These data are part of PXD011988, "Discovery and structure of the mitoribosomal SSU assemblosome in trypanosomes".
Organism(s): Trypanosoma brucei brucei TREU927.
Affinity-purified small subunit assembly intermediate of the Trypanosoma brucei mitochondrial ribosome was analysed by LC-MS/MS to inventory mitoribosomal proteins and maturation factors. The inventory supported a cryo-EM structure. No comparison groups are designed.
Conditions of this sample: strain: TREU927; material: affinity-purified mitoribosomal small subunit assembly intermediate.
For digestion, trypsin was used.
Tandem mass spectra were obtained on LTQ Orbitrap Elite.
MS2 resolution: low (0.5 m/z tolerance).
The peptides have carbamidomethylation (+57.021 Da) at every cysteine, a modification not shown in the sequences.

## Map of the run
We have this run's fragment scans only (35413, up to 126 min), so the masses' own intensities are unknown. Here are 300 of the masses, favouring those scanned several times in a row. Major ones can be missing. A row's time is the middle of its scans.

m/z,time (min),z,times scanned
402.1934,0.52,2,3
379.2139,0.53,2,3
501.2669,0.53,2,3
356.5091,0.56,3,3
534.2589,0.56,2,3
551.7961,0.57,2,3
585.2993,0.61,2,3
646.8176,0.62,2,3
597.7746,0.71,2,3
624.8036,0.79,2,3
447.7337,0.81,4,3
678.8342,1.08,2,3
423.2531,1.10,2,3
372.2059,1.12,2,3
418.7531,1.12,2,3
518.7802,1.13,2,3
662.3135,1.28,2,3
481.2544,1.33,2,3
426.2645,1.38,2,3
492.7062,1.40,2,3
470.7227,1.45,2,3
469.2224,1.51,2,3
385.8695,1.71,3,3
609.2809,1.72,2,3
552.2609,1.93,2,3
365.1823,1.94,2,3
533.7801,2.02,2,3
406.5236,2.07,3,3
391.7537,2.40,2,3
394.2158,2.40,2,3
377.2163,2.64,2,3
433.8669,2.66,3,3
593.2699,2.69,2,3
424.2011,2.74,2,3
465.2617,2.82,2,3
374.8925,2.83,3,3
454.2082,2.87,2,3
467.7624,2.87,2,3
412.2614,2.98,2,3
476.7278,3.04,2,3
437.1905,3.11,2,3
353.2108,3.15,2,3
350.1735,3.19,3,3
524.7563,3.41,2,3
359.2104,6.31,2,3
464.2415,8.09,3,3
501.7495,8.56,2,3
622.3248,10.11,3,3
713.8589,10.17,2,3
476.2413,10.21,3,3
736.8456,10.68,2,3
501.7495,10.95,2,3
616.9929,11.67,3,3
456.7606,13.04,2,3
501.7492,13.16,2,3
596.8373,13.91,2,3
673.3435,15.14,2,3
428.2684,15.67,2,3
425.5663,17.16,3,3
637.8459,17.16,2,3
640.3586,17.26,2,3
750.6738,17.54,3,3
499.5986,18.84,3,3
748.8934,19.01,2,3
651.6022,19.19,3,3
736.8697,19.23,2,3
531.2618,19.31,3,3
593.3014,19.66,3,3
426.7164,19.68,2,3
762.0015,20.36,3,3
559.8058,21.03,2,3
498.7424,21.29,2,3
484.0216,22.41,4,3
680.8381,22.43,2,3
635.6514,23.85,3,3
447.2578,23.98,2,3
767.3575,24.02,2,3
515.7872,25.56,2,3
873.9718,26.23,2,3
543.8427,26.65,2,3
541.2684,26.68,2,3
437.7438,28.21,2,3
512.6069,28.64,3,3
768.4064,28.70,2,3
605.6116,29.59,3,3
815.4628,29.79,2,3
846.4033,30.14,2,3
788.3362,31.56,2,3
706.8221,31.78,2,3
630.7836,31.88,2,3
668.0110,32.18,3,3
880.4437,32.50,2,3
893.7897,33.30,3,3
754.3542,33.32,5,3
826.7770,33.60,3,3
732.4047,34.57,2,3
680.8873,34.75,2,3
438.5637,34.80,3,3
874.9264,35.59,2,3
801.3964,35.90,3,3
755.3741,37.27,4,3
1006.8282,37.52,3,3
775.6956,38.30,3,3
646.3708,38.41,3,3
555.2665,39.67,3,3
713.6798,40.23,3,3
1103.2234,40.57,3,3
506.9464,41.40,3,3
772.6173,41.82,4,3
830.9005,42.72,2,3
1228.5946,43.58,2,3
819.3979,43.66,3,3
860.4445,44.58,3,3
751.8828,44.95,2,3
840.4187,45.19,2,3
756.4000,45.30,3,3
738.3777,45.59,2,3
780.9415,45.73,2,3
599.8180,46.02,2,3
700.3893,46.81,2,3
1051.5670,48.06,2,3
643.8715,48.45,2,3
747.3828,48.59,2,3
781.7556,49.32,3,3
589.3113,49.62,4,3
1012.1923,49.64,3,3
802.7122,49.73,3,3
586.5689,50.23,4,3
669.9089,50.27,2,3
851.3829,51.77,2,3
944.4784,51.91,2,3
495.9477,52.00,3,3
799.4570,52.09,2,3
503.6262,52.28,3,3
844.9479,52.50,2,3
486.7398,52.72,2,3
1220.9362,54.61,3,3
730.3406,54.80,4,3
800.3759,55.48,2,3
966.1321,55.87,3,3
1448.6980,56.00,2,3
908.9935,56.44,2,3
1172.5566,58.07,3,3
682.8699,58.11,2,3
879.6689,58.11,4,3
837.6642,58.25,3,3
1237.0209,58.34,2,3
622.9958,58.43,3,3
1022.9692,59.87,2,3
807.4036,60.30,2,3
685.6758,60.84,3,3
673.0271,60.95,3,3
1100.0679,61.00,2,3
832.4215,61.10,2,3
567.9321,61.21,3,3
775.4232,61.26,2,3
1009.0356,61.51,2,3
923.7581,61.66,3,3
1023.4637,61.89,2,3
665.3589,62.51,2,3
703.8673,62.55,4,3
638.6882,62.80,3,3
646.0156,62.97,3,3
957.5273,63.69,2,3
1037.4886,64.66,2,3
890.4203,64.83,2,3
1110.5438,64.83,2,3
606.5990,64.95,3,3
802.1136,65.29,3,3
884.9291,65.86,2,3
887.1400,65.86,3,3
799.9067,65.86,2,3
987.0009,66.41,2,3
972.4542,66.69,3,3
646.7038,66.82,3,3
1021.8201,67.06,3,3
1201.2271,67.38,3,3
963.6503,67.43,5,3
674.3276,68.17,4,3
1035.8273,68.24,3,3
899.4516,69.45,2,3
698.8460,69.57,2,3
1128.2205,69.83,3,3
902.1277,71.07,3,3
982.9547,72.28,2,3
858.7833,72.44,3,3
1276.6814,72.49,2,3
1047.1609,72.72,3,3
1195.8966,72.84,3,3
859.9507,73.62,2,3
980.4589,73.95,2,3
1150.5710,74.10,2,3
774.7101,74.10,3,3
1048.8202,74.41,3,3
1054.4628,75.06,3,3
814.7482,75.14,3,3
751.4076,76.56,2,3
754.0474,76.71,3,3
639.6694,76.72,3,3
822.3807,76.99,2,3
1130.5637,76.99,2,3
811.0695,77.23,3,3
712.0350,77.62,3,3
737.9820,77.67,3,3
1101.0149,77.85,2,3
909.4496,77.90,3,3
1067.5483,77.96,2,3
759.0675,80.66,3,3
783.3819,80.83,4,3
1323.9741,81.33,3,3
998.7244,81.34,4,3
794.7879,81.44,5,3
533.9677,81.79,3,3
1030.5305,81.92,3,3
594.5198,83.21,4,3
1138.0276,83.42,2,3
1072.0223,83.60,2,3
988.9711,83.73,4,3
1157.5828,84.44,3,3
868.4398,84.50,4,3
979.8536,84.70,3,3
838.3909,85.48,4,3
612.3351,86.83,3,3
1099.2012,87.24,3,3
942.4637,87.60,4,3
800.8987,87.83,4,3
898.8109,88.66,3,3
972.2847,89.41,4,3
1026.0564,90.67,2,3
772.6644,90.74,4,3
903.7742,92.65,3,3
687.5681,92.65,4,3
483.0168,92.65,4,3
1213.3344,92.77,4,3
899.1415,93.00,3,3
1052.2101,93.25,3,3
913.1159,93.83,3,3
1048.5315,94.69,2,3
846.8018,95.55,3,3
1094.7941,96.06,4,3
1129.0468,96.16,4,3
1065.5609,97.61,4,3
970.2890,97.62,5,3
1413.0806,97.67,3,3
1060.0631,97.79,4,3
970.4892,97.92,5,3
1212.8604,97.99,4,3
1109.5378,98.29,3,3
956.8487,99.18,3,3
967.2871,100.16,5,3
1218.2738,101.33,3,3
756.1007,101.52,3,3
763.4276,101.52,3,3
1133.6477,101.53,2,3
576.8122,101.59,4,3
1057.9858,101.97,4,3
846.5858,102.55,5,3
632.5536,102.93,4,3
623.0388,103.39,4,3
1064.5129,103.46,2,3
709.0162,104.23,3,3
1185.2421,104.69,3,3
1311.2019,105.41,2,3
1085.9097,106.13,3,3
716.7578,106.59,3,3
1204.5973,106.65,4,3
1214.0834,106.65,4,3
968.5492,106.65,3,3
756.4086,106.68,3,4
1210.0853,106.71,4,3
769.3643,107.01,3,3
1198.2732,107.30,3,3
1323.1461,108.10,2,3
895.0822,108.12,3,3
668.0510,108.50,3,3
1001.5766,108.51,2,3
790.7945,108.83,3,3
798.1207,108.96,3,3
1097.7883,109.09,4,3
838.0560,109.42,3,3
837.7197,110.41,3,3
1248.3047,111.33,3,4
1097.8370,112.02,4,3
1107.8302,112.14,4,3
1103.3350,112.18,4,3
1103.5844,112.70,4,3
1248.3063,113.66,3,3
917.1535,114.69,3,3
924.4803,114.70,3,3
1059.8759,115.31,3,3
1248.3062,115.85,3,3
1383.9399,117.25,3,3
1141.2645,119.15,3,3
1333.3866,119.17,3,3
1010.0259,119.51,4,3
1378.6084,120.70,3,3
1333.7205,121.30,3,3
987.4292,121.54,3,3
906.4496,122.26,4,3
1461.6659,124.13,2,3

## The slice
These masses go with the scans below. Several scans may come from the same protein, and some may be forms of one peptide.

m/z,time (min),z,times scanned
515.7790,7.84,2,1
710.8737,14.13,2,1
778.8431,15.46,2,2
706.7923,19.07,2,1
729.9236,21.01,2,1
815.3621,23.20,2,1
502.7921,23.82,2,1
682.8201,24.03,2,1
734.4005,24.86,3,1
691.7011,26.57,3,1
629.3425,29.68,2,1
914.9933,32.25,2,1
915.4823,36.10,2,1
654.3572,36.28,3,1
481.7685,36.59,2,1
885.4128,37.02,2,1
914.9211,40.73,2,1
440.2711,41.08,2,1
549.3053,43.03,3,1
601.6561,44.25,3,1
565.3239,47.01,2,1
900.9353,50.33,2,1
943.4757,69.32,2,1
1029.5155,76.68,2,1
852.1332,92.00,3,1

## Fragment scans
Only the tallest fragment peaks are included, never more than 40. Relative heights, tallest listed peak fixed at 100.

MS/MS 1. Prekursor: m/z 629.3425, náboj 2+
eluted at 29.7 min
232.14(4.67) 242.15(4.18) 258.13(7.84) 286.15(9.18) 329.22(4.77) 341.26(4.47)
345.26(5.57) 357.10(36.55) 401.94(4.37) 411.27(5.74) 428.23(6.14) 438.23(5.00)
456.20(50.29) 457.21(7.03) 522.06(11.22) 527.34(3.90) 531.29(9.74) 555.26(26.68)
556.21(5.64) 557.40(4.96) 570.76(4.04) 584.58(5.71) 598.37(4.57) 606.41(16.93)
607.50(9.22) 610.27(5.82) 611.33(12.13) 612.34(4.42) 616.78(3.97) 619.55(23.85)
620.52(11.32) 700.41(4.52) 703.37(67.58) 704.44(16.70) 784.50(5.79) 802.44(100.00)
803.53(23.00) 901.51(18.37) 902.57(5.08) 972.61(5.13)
Match: VDAAVVN(+0.98)GSVLGR, probability 95%
Source protein: Oxidoreductase, putative (Tb07.30D13.370, Q57TX8)
Ions assigned:
232.14,y2
258.13,a3
286.15,b3
329.22,a4
345.26,y3
357.10,b4
401.94,y8 2+
428.23,a5
438.23,b5-H2O
456.20,b5
457.21,b5 13C
527.34,a6
531.29,y5
555.26,b6
556.21,b6 13C
703.37,y7
704.44,y7 13C
784.50,y8-H2O
802.44,y8
803.53,y8 13C
901.51,y9
902.57,y9 13C
972.61,y10

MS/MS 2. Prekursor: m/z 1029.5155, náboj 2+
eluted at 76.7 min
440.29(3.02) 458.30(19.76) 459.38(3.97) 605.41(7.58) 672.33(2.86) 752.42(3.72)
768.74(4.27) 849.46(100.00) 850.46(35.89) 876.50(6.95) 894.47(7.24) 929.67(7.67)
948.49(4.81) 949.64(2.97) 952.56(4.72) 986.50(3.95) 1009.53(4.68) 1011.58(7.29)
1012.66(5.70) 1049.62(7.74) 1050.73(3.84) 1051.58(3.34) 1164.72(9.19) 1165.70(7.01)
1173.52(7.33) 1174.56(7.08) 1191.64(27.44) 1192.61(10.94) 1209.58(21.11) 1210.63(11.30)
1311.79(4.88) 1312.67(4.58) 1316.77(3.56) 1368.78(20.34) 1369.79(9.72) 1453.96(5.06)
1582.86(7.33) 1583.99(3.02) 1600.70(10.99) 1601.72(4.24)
Match: TVCESLGFDTVPFFPTLK, probability 99%
Source protein: Uncharacterized protein (Tb05.3C6.60, Q582F0)
Ions assigned:
440.29,y4-H2O
458.30,y4
459.38,y4 13C
605.41,y5
672.33,b6-H2O
752.42,y6
849.46,y7
850.46,y7 13C
876.50,b8-H2O
894.47,b8
929.67,y16 2+
948.49,y8
949.64,y8 13C
1009.53,b9
1049.62,y9
1050.73,y9 13C
1164.72,y10
1165.70,y10 13C
1191.64,b11-H2O
1192.61,b11-H2O 13C
1209.58,b11
1210.63,b11 13C
1311.79,y11
1312.67,y11 13C
1368.78,y12
1369.79,y12 13C
1582.86,b14-H2O
1583.99,b14-H2O 13C
1600.70,b14
1601.72,b14 13C

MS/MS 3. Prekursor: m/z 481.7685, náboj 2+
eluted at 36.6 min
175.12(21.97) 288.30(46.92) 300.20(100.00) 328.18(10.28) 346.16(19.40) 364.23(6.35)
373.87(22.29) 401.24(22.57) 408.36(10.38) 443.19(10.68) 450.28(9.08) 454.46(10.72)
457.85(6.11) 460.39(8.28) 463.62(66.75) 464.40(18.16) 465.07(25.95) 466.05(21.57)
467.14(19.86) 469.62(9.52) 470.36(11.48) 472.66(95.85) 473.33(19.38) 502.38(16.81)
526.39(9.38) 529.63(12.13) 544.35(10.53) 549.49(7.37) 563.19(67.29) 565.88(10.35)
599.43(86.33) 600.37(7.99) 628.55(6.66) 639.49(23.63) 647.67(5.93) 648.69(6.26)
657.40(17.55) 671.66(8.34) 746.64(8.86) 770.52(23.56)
Match: ESFPTLLR, probability 99%
Source protein: Uncharacterized protein (Tb05.3C6.60, Q582F0)
Ions assigned:
175.12,y1
288.30,y2
300.20,y5 2+
346.16,b3-H2O
364.23,b3
373.87,y6 2+
401.24,y3
443.19,b4-H2O
472.66,prec-H2O 2+
502.38,y4
544.35,b5-H2O
599.43,y5
600.37,y5 13C
657.40,b6-H2O
746.64,y6
770.52,b7-H2O

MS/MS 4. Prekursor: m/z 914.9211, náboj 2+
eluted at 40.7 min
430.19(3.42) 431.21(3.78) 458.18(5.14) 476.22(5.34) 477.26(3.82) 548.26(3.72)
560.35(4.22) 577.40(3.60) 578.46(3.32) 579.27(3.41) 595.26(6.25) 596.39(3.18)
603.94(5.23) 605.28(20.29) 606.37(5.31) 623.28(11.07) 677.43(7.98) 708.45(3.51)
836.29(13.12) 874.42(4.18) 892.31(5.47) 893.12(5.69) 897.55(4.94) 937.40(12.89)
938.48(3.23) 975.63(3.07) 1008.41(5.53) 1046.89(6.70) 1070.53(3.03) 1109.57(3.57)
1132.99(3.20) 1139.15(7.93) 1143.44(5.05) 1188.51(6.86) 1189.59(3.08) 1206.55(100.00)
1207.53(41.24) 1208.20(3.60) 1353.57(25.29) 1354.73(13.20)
Match: FAGSLFPTATGAESSDDR, probability 90%
Source protein: Uncharacterized protein (Tb05.3C6.60, Q582F0)
Ions assigned:
458.18,b5-H2O
476.22,b5
579.27,y5
595.26,a6
603.94,y12 2+
605.28,b6-H2O
606.37,b6-H2O 13C
623.28,b6
677.43,y13 2+
836.29,y8
874.42,b9-H2O
892.31,b9
937.40,y9
938.48,y9 13C
1008.41,y10
1109.57,y11
1188.51,y12-H2O
1189.59,y12-H2O 13C
1206.55,y12
1207.53,y12 13C
1353.57,y13
1354.73,y13 13C

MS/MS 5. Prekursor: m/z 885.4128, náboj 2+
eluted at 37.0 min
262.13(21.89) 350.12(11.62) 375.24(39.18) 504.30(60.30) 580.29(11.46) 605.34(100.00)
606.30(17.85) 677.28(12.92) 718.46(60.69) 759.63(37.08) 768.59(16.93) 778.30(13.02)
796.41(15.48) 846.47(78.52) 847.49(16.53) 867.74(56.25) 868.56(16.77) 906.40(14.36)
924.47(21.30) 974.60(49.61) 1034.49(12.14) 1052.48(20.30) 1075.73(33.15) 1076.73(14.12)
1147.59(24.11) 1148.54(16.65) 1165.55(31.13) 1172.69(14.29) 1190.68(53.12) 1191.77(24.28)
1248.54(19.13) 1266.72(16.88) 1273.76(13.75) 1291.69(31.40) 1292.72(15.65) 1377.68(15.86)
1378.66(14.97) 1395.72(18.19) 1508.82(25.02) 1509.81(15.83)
Match: SFDETDTQQLTEISR, probability 99%
Source protein: Uncharacterized protein (Tb05.3C6.60, Q582F0)
Ions assigned:
262.13,y2
350.12,b3
375.24,y3
504.30,y4
580.29,b5
605.34,y5
606.30,y5 13C
677.28,b6-H2O
718.46,y6
759.63,y13-H2O 2+
768.59,y13 2+
778.30,b7-H2O
796.41,b7
846.47,y7
847.49,y7 13C
906.40,b8-H2O
924.47,b8
974.60,y8
1034.49,b9-H2O
1052.48,b9
1075.73,y9
1076.73,y9 13C
1147.59,b10-H2O
1165.55,b10
1172.69,y10-H2O
1190.68,y10
1191.77,y10 13C
1248.54,b11-H2O
1266.72,b11
1273.76,y11-H2O
1291.69,y11
1292.72,y11 13C
1377.68,b12-H2O
1395.72,b12
1508.82,b13
1509.81,b13 13C

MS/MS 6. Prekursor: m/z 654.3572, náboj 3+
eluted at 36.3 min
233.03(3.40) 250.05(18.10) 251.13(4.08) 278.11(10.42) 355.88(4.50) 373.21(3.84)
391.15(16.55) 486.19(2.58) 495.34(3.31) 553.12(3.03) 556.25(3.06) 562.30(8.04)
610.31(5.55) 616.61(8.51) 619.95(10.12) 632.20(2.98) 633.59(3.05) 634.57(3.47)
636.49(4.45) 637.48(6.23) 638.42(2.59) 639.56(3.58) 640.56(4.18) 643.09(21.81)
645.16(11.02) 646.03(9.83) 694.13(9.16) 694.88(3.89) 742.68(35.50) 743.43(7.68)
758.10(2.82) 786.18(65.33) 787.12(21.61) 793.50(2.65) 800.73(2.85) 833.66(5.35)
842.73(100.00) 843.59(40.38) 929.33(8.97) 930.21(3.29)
Match: NYLSPHVILVDHEGVIR, probability 90%
Source protein: Uncharacterized protein (Tb05.3C6.60, Q582F0)
Ions assigned:
250.05,a2
278.11,b2
355.88,y6 2+
373.21,b3-H2O
391.15,b3
562.30,y15 3+
616.61,y16 3+ or y11-H2O 2+
694.13,y12 2+
694.88,b12 2+
742.68,y13 2+
786.18,y14 2+
793.50,b7-H2O
842.73,y15 2+

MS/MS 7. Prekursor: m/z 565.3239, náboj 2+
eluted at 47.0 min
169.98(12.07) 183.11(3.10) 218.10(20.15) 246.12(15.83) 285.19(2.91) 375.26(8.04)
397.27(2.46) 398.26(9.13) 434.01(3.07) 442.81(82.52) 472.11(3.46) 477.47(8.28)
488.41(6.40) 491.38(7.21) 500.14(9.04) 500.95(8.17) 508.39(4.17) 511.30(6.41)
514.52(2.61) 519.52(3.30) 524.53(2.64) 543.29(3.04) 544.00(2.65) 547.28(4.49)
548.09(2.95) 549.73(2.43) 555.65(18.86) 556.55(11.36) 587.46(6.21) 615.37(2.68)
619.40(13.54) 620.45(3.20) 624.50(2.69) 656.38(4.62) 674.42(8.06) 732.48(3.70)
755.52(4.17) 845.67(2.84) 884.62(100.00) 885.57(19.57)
Match: NMPISVLSLR, probability 99%
Source protein: Uncharacterized protein (Tb05.3C6.60, Q582F0)
Ions assigned:
218.10,a2
246.12,b2
375.26,y3
442.81,y8 2+
488.41,y4
508.39,y9 2+
543.29,b5
587.46,y5
624.50,b6-H2O
656.38,y6-H2O
674.42,y6
755.52,b7
884.62,y8
885.57,y8 13C

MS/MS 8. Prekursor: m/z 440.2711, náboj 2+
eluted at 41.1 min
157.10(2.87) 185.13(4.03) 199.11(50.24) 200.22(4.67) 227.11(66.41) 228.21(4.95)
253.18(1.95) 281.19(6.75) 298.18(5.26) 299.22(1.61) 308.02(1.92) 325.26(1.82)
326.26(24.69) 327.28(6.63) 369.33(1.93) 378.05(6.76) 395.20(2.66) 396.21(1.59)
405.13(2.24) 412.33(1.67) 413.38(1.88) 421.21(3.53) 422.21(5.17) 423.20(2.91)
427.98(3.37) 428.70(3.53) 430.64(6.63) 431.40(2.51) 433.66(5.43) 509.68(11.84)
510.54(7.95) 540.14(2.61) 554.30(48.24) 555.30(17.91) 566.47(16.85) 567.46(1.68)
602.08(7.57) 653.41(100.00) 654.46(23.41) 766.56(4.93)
Match: LLVPFYK, probability 80% or something unlisted, probability 20%
Source protein: Uncharacterized protein (Tb05.3C6.60, Q582F0), if the peptide is right
Ions assigned:
199.11,a2
227.11,b2
298.18,a3
326.26,b3
554.30,y4
555.30,y4 13C
653.41,y5
654.46,y5 13C
766.56,y6

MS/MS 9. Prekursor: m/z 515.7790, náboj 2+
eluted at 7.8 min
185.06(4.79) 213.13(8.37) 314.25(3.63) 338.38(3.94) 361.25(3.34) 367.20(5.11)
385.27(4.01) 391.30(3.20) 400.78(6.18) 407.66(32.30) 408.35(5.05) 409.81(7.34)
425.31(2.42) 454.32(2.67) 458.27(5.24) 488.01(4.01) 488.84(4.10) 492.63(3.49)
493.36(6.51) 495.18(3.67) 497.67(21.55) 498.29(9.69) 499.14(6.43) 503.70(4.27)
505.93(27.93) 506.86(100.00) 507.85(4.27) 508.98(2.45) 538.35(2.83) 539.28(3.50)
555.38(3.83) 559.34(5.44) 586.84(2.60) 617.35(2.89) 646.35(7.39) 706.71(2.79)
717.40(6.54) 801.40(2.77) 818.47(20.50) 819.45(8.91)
Match: VLTASTPGER, probability 99%
Source protein: Oxidoreductase, putative (Tb07.30D13.370, Q57TX8)
Ions assigned:
213.13,b2
314.25,b3
361.25,y3
367.20,b4-H2O
385.27,b4
409.81,y8 2+
454.32,b5-H2O
458.27,y4
506.86,prec-H2O 2+
555.38,b6-H2O
559.34,y5
646.35,y6
717.40,y7
801.40,y8-NH3
818.47,y8
819.45,y8 13C

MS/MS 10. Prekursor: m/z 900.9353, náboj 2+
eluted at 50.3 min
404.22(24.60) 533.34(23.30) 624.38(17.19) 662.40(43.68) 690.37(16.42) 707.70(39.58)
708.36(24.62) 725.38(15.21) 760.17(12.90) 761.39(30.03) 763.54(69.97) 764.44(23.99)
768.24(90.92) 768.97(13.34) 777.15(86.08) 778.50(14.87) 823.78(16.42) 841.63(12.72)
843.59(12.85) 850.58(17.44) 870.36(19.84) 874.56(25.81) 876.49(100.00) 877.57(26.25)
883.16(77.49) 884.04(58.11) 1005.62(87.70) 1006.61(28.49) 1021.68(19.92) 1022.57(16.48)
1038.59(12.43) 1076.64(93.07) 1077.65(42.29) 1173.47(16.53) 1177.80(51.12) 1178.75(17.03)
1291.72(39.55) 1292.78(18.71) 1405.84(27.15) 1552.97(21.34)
Match: TFFNNTAELTEESLGK, probability 99%
Source protein: Uncharacterized protein (Tb05.3C6.60, Q582F0)
Ions assigned:
404.22,y4
533.34,y5
624.38,b5
662.40,y6
708.36,b6-NH3
725.38,b6
763.54,y7
764.44,y7 13C
777.15,y14 2+
778.50,b7-H2O
841.63,y15-H2O 2+
850.58,y15 2+
876.49,y8
877.57,y8 13C
1005.62,y9
1006.61,y9 13C
1021.68,b9-NH3
1022.57,b9-NH3 13C
1038.59,b9
1076.64,y10
1077.65,y10 13C
1177.80,y11
1178.75,y11 13C
1291.72,y12
1292.78,y12 13C
1405.84,y13
1552.97,y14

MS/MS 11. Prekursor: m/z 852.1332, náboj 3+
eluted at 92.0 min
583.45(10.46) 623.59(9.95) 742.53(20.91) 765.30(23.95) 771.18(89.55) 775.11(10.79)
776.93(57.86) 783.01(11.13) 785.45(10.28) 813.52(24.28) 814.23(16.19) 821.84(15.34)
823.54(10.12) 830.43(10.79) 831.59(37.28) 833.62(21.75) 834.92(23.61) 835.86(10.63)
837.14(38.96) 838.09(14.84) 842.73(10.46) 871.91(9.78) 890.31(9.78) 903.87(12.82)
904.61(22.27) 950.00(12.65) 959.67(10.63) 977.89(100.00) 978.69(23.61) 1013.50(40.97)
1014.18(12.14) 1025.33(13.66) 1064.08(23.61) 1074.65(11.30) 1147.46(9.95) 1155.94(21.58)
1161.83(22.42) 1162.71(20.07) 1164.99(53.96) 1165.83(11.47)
Match: none found

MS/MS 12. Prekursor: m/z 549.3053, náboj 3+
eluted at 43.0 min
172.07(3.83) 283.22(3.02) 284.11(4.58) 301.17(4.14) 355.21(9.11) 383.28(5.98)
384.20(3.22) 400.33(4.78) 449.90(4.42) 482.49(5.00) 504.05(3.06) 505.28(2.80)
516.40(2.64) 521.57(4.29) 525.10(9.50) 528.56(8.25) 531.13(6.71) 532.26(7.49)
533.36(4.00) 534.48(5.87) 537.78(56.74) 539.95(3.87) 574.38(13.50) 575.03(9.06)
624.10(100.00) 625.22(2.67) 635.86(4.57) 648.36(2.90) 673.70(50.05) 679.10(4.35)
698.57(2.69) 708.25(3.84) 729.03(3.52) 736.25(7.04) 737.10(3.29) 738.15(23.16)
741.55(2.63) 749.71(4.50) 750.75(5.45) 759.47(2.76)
Match: GNEVVVDVLQAPLHR, probability 90%
Source protein: Oxidoreductase, putative (Tb07.30D13.370, Q57TX8)
Ions assigned:
172.07,b2
284.11,b3-NH3
301.17,b3
400.33,b4
525.10,y9 2+
574.38,y10 2+
624.10,y11 2+
673.70,y12 2+
738.15,y13 2+

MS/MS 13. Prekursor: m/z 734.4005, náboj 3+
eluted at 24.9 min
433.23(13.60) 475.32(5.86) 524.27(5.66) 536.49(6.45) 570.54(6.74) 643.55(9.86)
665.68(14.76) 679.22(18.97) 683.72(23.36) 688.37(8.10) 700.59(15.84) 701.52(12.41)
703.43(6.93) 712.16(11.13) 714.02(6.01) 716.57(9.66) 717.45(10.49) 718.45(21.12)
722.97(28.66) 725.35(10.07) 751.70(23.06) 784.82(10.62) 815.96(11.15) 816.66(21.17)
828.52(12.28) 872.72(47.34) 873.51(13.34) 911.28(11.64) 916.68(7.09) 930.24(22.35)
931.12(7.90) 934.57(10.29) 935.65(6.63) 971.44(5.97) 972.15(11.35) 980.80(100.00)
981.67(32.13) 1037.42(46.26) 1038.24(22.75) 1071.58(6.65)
Match: KLTDLETAGLSRPSATSQVAR, probability 90%
Source protein: Uncharacterized protein (Tb05.3C6.60, Q582F0)
Ions assigned:
643.55,b12 2+
665.68,y13 2+
751.70,y15 2+
815.96,y16 2+
872.72,y17 2+
916.68,y9
930.24,y18 2+
971.44,y19-H2O 2+
980.80,y19 2+
1037.42,y20 2+

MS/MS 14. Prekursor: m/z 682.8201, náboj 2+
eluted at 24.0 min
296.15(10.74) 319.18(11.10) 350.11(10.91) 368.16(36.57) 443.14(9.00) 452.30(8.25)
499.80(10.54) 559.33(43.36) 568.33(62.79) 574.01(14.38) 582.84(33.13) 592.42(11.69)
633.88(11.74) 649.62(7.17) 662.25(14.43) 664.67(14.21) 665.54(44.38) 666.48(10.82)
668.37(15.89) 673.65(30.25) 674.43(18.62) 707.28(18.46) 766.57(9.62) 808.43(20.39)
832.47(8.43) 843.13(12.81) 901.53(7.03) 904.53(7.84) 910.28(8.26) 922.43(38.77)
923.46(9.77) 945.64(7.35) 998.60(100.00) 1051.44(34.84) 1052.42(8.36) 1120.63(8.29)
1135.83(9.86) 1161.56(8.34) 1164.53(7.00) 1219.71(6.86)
Match: LSIENTDCIDGK, probability 99%
Source protein: Endonuclease/exonuclease/phosphatase domain-containing protein (Tb08.26E13.240, Q57X21)
Ions assigned:
296.15,b3-H2O
319.18,y3
443.14,b4
574.01,y10-H2O 2+
582.84,y10 2+
592.42,y5
673.65,prec-H2O 2+
707.28,y6
808.43,y7
904.53,y8-H2O
922.43,y8
923.46,y8 13C
1051.44,y9
1052.42,y9 13C
1161.56,b10
1164.53,y10

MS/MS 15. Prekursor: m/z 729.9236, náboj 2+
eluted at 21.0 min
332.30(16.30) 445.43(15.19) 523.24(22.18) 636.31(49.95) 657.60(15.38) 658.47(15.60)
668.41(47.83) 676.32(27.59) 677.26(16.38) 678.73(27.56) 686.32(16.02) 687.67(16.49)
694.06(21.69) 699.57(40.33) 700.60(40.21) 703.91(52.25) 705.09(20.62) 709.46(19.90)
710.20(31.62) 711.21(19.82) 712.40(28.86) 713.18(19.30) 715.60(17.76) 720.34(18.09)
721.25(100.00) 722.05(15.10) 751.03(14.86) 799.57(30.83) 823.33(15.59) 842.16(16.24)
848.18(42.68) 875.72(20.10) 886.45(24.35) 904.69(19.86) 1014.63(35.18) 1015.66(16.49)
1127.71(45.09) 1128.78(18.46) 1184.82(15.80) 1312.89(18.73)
Match: RPAVVIYSQLGQK, probability 99%
Source protein: Uncharacterized protein (Tb05.3C6.60, Q582F0)
Ions assigned:
332.30,y3
445.43,y4
523.24,b5
636.31,b6
721.25,prec-H2O 2+
799.57,b7
823.33,y7
886.45,b8
1014.63,b9
1015.66,b9 13C
1127.71,b10
1128.78,b10 13C
1184.82,b11
1312.89,b12

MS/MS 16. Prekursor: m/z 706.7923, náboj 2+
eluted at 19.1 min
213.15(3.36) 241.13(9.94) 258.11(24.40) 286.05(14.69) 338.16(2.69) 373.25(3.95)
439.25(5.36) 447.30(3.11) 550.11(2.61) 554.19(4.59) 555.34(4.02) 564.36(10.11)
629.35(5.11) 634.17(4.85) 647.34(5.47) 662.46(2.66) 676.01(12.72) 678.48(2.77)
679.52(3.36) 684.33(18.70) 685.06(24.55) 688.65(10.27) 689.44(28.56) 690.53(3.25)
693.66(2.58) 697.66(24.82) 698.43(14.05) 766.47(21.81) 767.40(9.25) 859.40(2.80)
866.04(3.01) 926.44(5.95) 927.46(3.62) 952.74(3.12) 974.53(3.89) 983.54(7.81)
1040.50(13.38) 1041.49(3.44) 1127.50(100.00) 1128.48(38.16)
Match: WVSGGCPDDYEK, probability 99%
Source protein: Uncharacterized protein (Tb05.3C6.60, Q582F0)
Ions assigned:
258.11,a2 or y2-H2O
286.05,b2
373.25,b3
439.25,y3
554.19,y4
564.36,y10 2+
629.35,b6-H2O
647.34,b6
697.66,prec-H2O 2+
766.47,y6
767.40,y6 13C
859.40,b8
926.44,y7
927.46,y7 13C
974.53,b9
983.54,y8
1040.50,y9
1041.49,y9 13C
1127.50,y10
1128.48,y10 13C

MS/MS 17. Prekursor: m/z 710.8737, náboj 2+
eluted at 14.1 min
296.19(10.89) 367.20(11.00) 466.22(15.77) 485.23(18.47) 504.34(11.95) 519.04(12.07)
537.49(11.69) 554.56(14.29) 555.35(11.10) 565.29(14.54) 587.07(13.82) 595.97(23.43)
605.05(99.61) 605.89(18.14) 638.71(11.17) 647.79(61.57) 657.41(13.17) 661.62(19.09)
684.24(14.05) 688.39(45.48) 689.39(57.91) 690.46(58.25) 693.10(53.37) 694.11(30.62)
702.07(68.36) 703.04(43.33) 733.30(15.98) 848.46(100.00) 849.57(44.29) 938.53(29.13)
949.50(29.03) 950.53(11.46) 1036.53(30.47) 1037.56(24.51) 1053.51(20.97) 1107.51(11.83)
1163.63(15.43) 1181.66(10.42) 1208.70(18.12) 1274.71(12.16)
Relative to scan 9, the neutral mass is about 390.19 Da heavier. Shifted by that mass: scan 9's y4 to 848.46 (y7 here), y5 to 949.50 (y8 here), y6 to 1036.53 (y9 here), y7 to 1107.51 (y10 here), y8 to 1208.70 (y11 here).
Match: VLTASTPGERFDK, probability 99%
Source protein: Oxidoreductase, putative (Tb07.30D13.370, Q57TX8)
Ions assigned:
296.19,b3-H2O
367.20,b4-H2O or y6-H2O 2+
466.22,y8-H2O 2+
519.04,y9 2+
554.56,y10 2+
565.29,y4
595.97,y11-H2O 2+
605.05,y11 2+
661.62,y12 2+
702.07,prec-H2O 2+
733.30,y6-H2O
848.46,y7
849.57,y7 13C
949.50,y8
950.53,y8 13C
1036.53,y9
1037.56,y9 13C
1107.51,y10
1208.70,y11
1274.71,b12

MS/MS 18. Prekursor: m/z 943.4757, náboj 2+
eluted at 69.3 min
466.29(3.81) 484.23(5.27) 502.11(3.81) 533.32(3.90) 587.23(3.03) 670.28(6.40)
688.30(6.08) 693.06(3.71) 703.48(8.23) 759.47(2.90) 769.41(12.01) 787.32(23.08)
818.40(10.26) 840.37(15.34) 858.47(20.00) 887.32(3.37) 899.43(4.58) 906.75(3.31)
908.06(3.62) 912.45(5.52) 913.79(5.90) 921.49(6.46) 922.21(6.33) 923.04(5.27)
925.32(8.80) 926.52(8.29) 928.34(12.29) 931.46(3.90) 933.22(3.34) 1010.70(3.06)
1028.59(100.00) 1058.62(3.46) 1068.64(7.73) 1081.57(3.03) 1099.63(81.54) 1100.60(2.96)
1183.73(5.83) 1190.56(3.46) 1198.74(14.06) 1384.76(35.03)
Match: EGDTVWVAPLN(+0.98)GLWATR, probability 99%
Source protein: Oxidoreductase, putative (Tb07.30D13.370, Q57TX8)
Ions assigned:
466.29,y8 2+
484.23,b5-H2O
502.11,b5
533.32,y4
670.28,b6-H2O
688.30,b6
693.06,y12 2+
703.48,y6
759.47,a7
769.41,b7-H2O
787.32,b7
818.40,y7
840.37,b8-H2O
858.47,b8
931.46,y8
1010.70,y9-H2O
1028.59,y9
1068.64,b10
1081.57,y10-H2O
1099.63,y10
1100.60,y10 13C
1183.73,b11
1198.74,y11
1384.76,y12

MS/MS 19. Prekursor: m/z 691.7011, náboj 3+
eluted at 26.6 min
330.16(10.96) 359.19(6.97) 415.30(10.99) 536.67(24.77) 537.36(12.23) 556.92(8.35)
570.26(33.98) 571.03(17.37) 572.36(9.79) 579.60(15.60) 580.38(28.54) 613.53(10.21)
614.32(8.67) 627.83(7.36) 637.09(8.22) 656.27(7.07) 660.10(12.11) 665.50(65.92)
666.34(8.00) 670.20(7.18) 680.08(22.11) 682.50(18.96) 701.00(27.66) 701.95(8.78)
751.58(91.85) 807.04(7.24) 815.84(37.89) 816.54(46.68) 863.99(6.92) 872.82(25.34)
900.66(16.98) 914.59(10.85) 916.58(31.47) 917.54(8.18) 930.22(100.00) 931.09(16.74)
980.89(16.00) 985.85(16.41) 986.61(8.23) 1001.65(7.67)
Relative to scan 13, this peptide measures about 128.10 Da lighter. The peaks in common include that scan's y9, y13 2+, y15 2+, y16 2+, y17 2+, y18 2+ and y19 2+. Moved by the same mass, divided by the ion's charge: that scan's b12 2+ to 579.60 (b11 2+ here).
Match: LTDLETAGLSRPSATSQVAR, probability 99%
Source protein: Uncharacterized protein (Tb05.3C6.60, Q582F0)
Ions assigned:
330.16,b3
415.30,a4
536.67,y10 2+
572.36,b5
579.60,b11 2+
580.38,y11 2+
637.09,y12 2+
665.50,y13 2+
701.00,y14 2+
751.58,y15 2+
807.04,y16-H2O 2+
815.84,y16 2+
872.82,y17 2+
914.59,b9 or b18 2+
916.58,y9
917.54,y9 13C
930.22,y18 2+
980.89,y19 2+
1001.65,b10

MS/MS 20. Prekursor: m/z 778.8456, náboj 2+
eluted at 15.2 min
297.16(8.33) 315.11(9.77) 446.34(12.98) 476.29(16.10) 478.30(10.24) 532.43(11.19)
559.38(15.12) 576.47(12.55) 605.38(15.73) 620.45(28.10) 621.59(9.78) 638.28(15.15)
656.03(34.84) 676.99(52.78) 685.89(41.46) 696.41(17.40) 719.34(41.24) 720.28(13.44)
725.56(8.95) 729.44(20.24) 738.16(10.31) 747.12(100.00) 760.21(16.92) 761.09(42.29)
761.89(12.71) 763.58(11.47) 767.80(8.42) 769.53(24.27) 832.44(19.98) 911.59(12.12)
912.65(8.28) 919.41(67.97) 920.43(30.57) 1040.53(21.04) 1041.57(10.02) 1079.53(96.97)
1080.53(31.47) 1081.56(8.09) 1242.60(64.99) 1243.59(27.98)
Match: VSQYCSLNEEAEK, probability 99%
Source protein: Uncharacterized protein (Tb05.3C6.60, Q582F0)
Ions assigned:
297.16,b3-H2O
315.11,b3
476.29,y4
478.30,b4
605.38,y5
638.28,b5
676.99,y11-H2O 2+
685.89,y11 2+
719.34,y6
720.28,y6 13C
729.44,y12 2+
832.44,y7
919.41,y8
920.43,y8 13C
1079.53,y9
1080.53,y9 13C
1242.60,y10
1243.59,y10 13C

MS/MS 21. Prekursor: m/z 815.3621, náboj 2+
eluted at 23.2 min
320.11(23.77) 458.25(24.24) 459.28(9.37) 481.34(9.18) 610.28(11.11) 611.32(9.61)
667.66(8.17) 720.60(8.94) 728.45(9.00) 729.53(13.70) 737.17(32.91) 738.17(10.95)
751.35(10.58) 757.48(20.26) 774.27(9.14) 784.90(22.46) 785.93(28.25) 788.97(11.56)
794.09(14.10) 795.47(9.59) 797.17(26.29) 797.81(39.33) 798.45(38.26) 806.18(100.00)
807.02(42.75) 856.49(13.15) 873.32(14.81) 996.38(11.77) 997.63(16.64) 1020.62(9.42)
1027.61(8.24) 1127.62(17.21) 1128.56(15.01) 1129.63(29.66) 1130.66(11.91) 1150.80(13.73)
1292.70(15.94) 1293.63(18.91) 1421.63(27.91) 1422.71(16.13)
Match: HAEYGSEVFEYNGK, probability 99%
Source protein: Oxidoreductase, putative (Tb07.30D13.370, Q57TX8)
Ions assigned:
481.34,y4
610.28,y5
757.48,y6
774.27,b7
806.18,prec-H2O 2+
856.49,y7
873.32,b8
1020.62,b9
1129.63,y10
1130.66,y10 13C
1292.70,y11
1421.63,y12
1422.71,y12 13C

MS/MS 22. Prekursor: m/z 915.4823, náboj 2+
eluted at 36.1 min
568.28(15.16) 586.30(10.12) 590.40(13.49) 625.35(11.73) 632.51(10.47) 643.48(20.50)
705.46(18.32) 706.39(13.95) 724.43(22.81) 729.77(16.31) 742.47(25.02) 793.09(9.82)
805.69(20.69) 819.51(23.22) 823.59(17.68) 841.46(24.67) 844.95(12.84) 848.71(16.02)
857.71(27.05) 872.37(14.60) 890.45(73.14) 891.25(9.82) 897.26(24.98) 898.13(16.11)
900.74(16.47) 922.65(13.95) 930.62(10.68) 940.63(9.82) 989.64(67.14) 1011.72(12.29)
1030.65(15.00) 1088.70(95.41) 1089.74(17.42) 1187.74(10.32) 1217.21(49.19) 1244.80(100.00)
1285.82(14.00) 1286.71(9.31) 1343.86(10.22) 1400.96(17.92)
Match: VGGSEGVGVVVANN(+0.98)GSSVIK, probability 95%
Source protein: Oxidoreductase, putative (Tb07.30D13.370, Q57TX8)
Ions assigned:
568.28,b7-H2O
586.30,b7
590.40,y6
625.35,b8-H2O
643.48,b8
705.46,y7
724.43,b9-H2O
742.47,b9
819.51,y8
823.59,b10-H2O
841.46,b10
890.45,y9
922.65,b11-H2O
940.63,b11
989.64,y10
1011.72,b12
1088.70,y11
1089.74,y11 13C
1187.74,y12
1244.80,y13
1343.86,y14
1400.96,y15

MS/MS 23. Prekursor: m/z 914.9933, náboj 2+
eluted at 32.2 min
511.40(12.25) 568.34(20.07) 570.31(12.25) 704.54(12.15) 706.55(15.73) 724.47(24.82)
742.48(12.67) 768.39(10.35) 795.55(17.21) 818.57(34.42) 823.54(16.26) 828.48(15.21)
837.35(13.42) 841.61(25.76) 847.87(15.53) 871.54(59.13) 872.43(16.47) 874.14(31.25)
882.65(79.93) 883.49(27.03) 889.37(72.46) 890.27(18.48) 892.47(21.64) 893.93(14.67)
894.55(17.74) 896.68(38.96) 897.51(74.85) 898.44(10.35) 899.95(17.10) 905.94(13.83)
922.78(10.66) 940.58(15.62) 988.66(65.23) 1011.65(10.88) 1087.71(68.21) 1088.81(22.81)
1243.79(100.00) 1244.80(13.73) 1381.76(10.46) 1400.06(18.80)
Relative to scan 22, the neutral mass is about 0.98 Da lighter. The peaks in common include that scan's b9, b10, b11 and b12.
Match: VGGSEGVGVVVANNGSSVIK, probability 90%
Source protein: Oxidoreductase, putative (Tb07.30D13.370, Q57TX8)
Ions assigned:
568.34,b7-H2O
704.54,y7
724.47,b9-H2O
742.48,b9
818.57,y8
823.54,b10-H2O
841.61,b10
871.54,y9-H2O
872.43,y9-H2O 13C
905.94,prec-H2O 2+
940.58,b11
988.66,y10
1011.65,b12
1087.71,y11
1088.81,y11 13C
1243.79,y13
1244.80,y13 13C

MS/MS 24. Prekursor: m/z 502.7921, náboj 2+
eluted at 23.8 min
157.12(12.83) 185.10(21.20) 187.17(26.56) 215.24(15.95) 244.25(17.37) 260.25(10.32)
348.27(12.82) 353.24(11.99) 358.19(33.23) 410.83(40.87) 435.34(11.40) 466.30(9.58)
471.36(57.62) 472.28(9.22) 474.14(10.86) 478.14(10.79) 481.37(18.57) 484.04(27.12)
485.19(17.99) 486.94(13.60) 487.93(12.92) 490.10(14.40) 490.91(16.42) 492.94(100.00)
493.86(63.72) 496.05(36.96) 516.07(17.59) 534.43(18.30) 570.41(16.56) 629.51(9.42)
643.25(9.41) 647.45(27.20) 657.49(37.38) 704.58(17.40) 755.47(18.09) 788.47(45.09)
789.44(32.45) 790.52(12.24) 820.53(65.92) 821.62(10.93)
Match: LAYSVLNPK, probability 99%
Source protein: Uncharacterized protein (Tb05.3C6.60, Q582F0)
Ions assigned:
157.12,a2
185.10,b2
244.25,y2
348.27,b3
358.19,y3
410.83,y7 2+
435.34,b4
471.36,y4
472.28,y4 13C
534.43,b5
570.41,y5
629.51,b6-H2O
647.45,b6
657.49,y6
820.53,y7
821.62,y7 13C

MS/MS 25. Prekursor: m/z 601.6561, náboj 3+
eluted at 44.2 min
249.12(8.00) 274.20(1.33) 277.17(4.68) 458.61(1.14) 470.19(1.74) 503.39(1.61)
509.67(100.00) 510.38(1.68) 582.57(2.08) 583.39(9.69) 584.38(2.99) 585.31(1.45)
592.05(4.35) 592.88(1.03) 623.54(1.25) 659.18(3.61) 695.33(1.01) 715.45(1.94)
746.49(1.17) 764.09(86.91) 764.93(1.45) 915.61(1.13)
Match: YIPLAVNASNYITAHR, probability 90%
Source protein: Oxidoreductase, putative (Tb07.30D13.370, Q57TX8)
Ions assigned:
249.12,a2
277.17,b2
509.67,y14 3+
659.18,y12 2+
764.09,y14 2+

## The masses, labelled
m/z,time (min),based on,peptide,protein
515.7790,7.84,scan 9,VLTASTPGER,Tb07.30D13.370
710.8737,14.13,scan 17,VLTASTPGERFDK,Tb07.30D13.370
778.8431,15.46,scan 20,VSQYCSLNEEAEK,Tb05.3C6.60
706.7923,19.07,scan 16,WVSGGCPDDYEK,Tb05.3C6.60
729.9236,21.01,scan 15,RPAVVIYSQLGQK,Tb05.3C6.60
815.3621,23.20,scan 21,HAEYGSEVFEYNGK,Tb07.30D13.370
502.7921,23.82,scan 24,LAYSVLNPK,Tb05.3C6.60
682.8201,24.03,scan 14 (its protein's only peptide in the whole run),LSIENTDCIDGK,Tb08.26E13.240 (rests on one peptide)
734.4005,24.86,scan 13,KLTDLETAGLSRPSATSQVAR,Tb05.3C6.60
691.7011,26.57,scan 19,LTDLETAGLSRPSATSQVAR,Tb05.3C6.60
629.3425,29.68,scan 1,VDAAVVN(+0.98)GSVLGR,Tb07.30D13.370
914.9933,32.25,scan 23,VGGSEGVGVVVANNGSSVIK,Tb07.30D13.370
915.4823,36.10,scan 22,VGGSEGVGVVVANN(+0.98)GSSVIK,Tb07.30D13.370
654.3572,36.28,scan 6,NYLSPHVILVDHEGVIR,Tb05.3C6.60
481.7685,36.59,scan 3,ESFPTLLR,Tb05.3C6.60
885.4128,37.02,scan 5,SFDETDTQQLTEISR,Tb05.3C6.60
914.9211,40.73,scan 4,FAGSLFPTATGAESSDDR,Tb05.3C6.60
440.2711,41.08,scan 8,LLVPFYK (uncertain),"Tb05.3C6.60, if the peptide is right"
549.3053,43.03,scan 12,GNEVVVDVLQAPLHR,Tb07.30D13.370
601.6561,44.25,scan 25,YIPLAVNASNYITAHR,Tb07.30D13.370
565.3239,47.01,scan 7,NMPISVLSLR,Tb05.3C6.60
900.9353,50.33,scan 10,TFFNNTAELTEESLGK,Tb05.3C6.60
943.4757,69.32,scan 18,EGDTVWVAPLN(+0.98)GLWATR,Tb07.30D13.370
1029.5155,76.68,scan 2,TVCESLGFDTVPFFPTLK,Tb05.3C6.60
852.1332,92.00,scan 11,unknown,-

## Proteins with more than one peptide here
- Scans 1, 9, 12, 17, 18, 21, 22, 23 and 25: 8 peptides of Oxidoreductase, putative (Tb07.30D13.370, Q57TX8). These scans cover residues 32-59, 70-106, 121-136, 174-186 and 191-204 of its 335 residues.
- Scans 2, 3, 4, 5, 6, 7, 10, 13, 15, 16, 19, 20 and 24: 13 peptides of Uncharacterized protein (Tb05.3C6.60, Q582F0). These scans cover residues 139-159, 251-268, 272-284, 294-309, 315-329, 334-346, 358-366, 408-417, 435-452 and 482-518 of its 529 residues. Scan 8 may belong here too.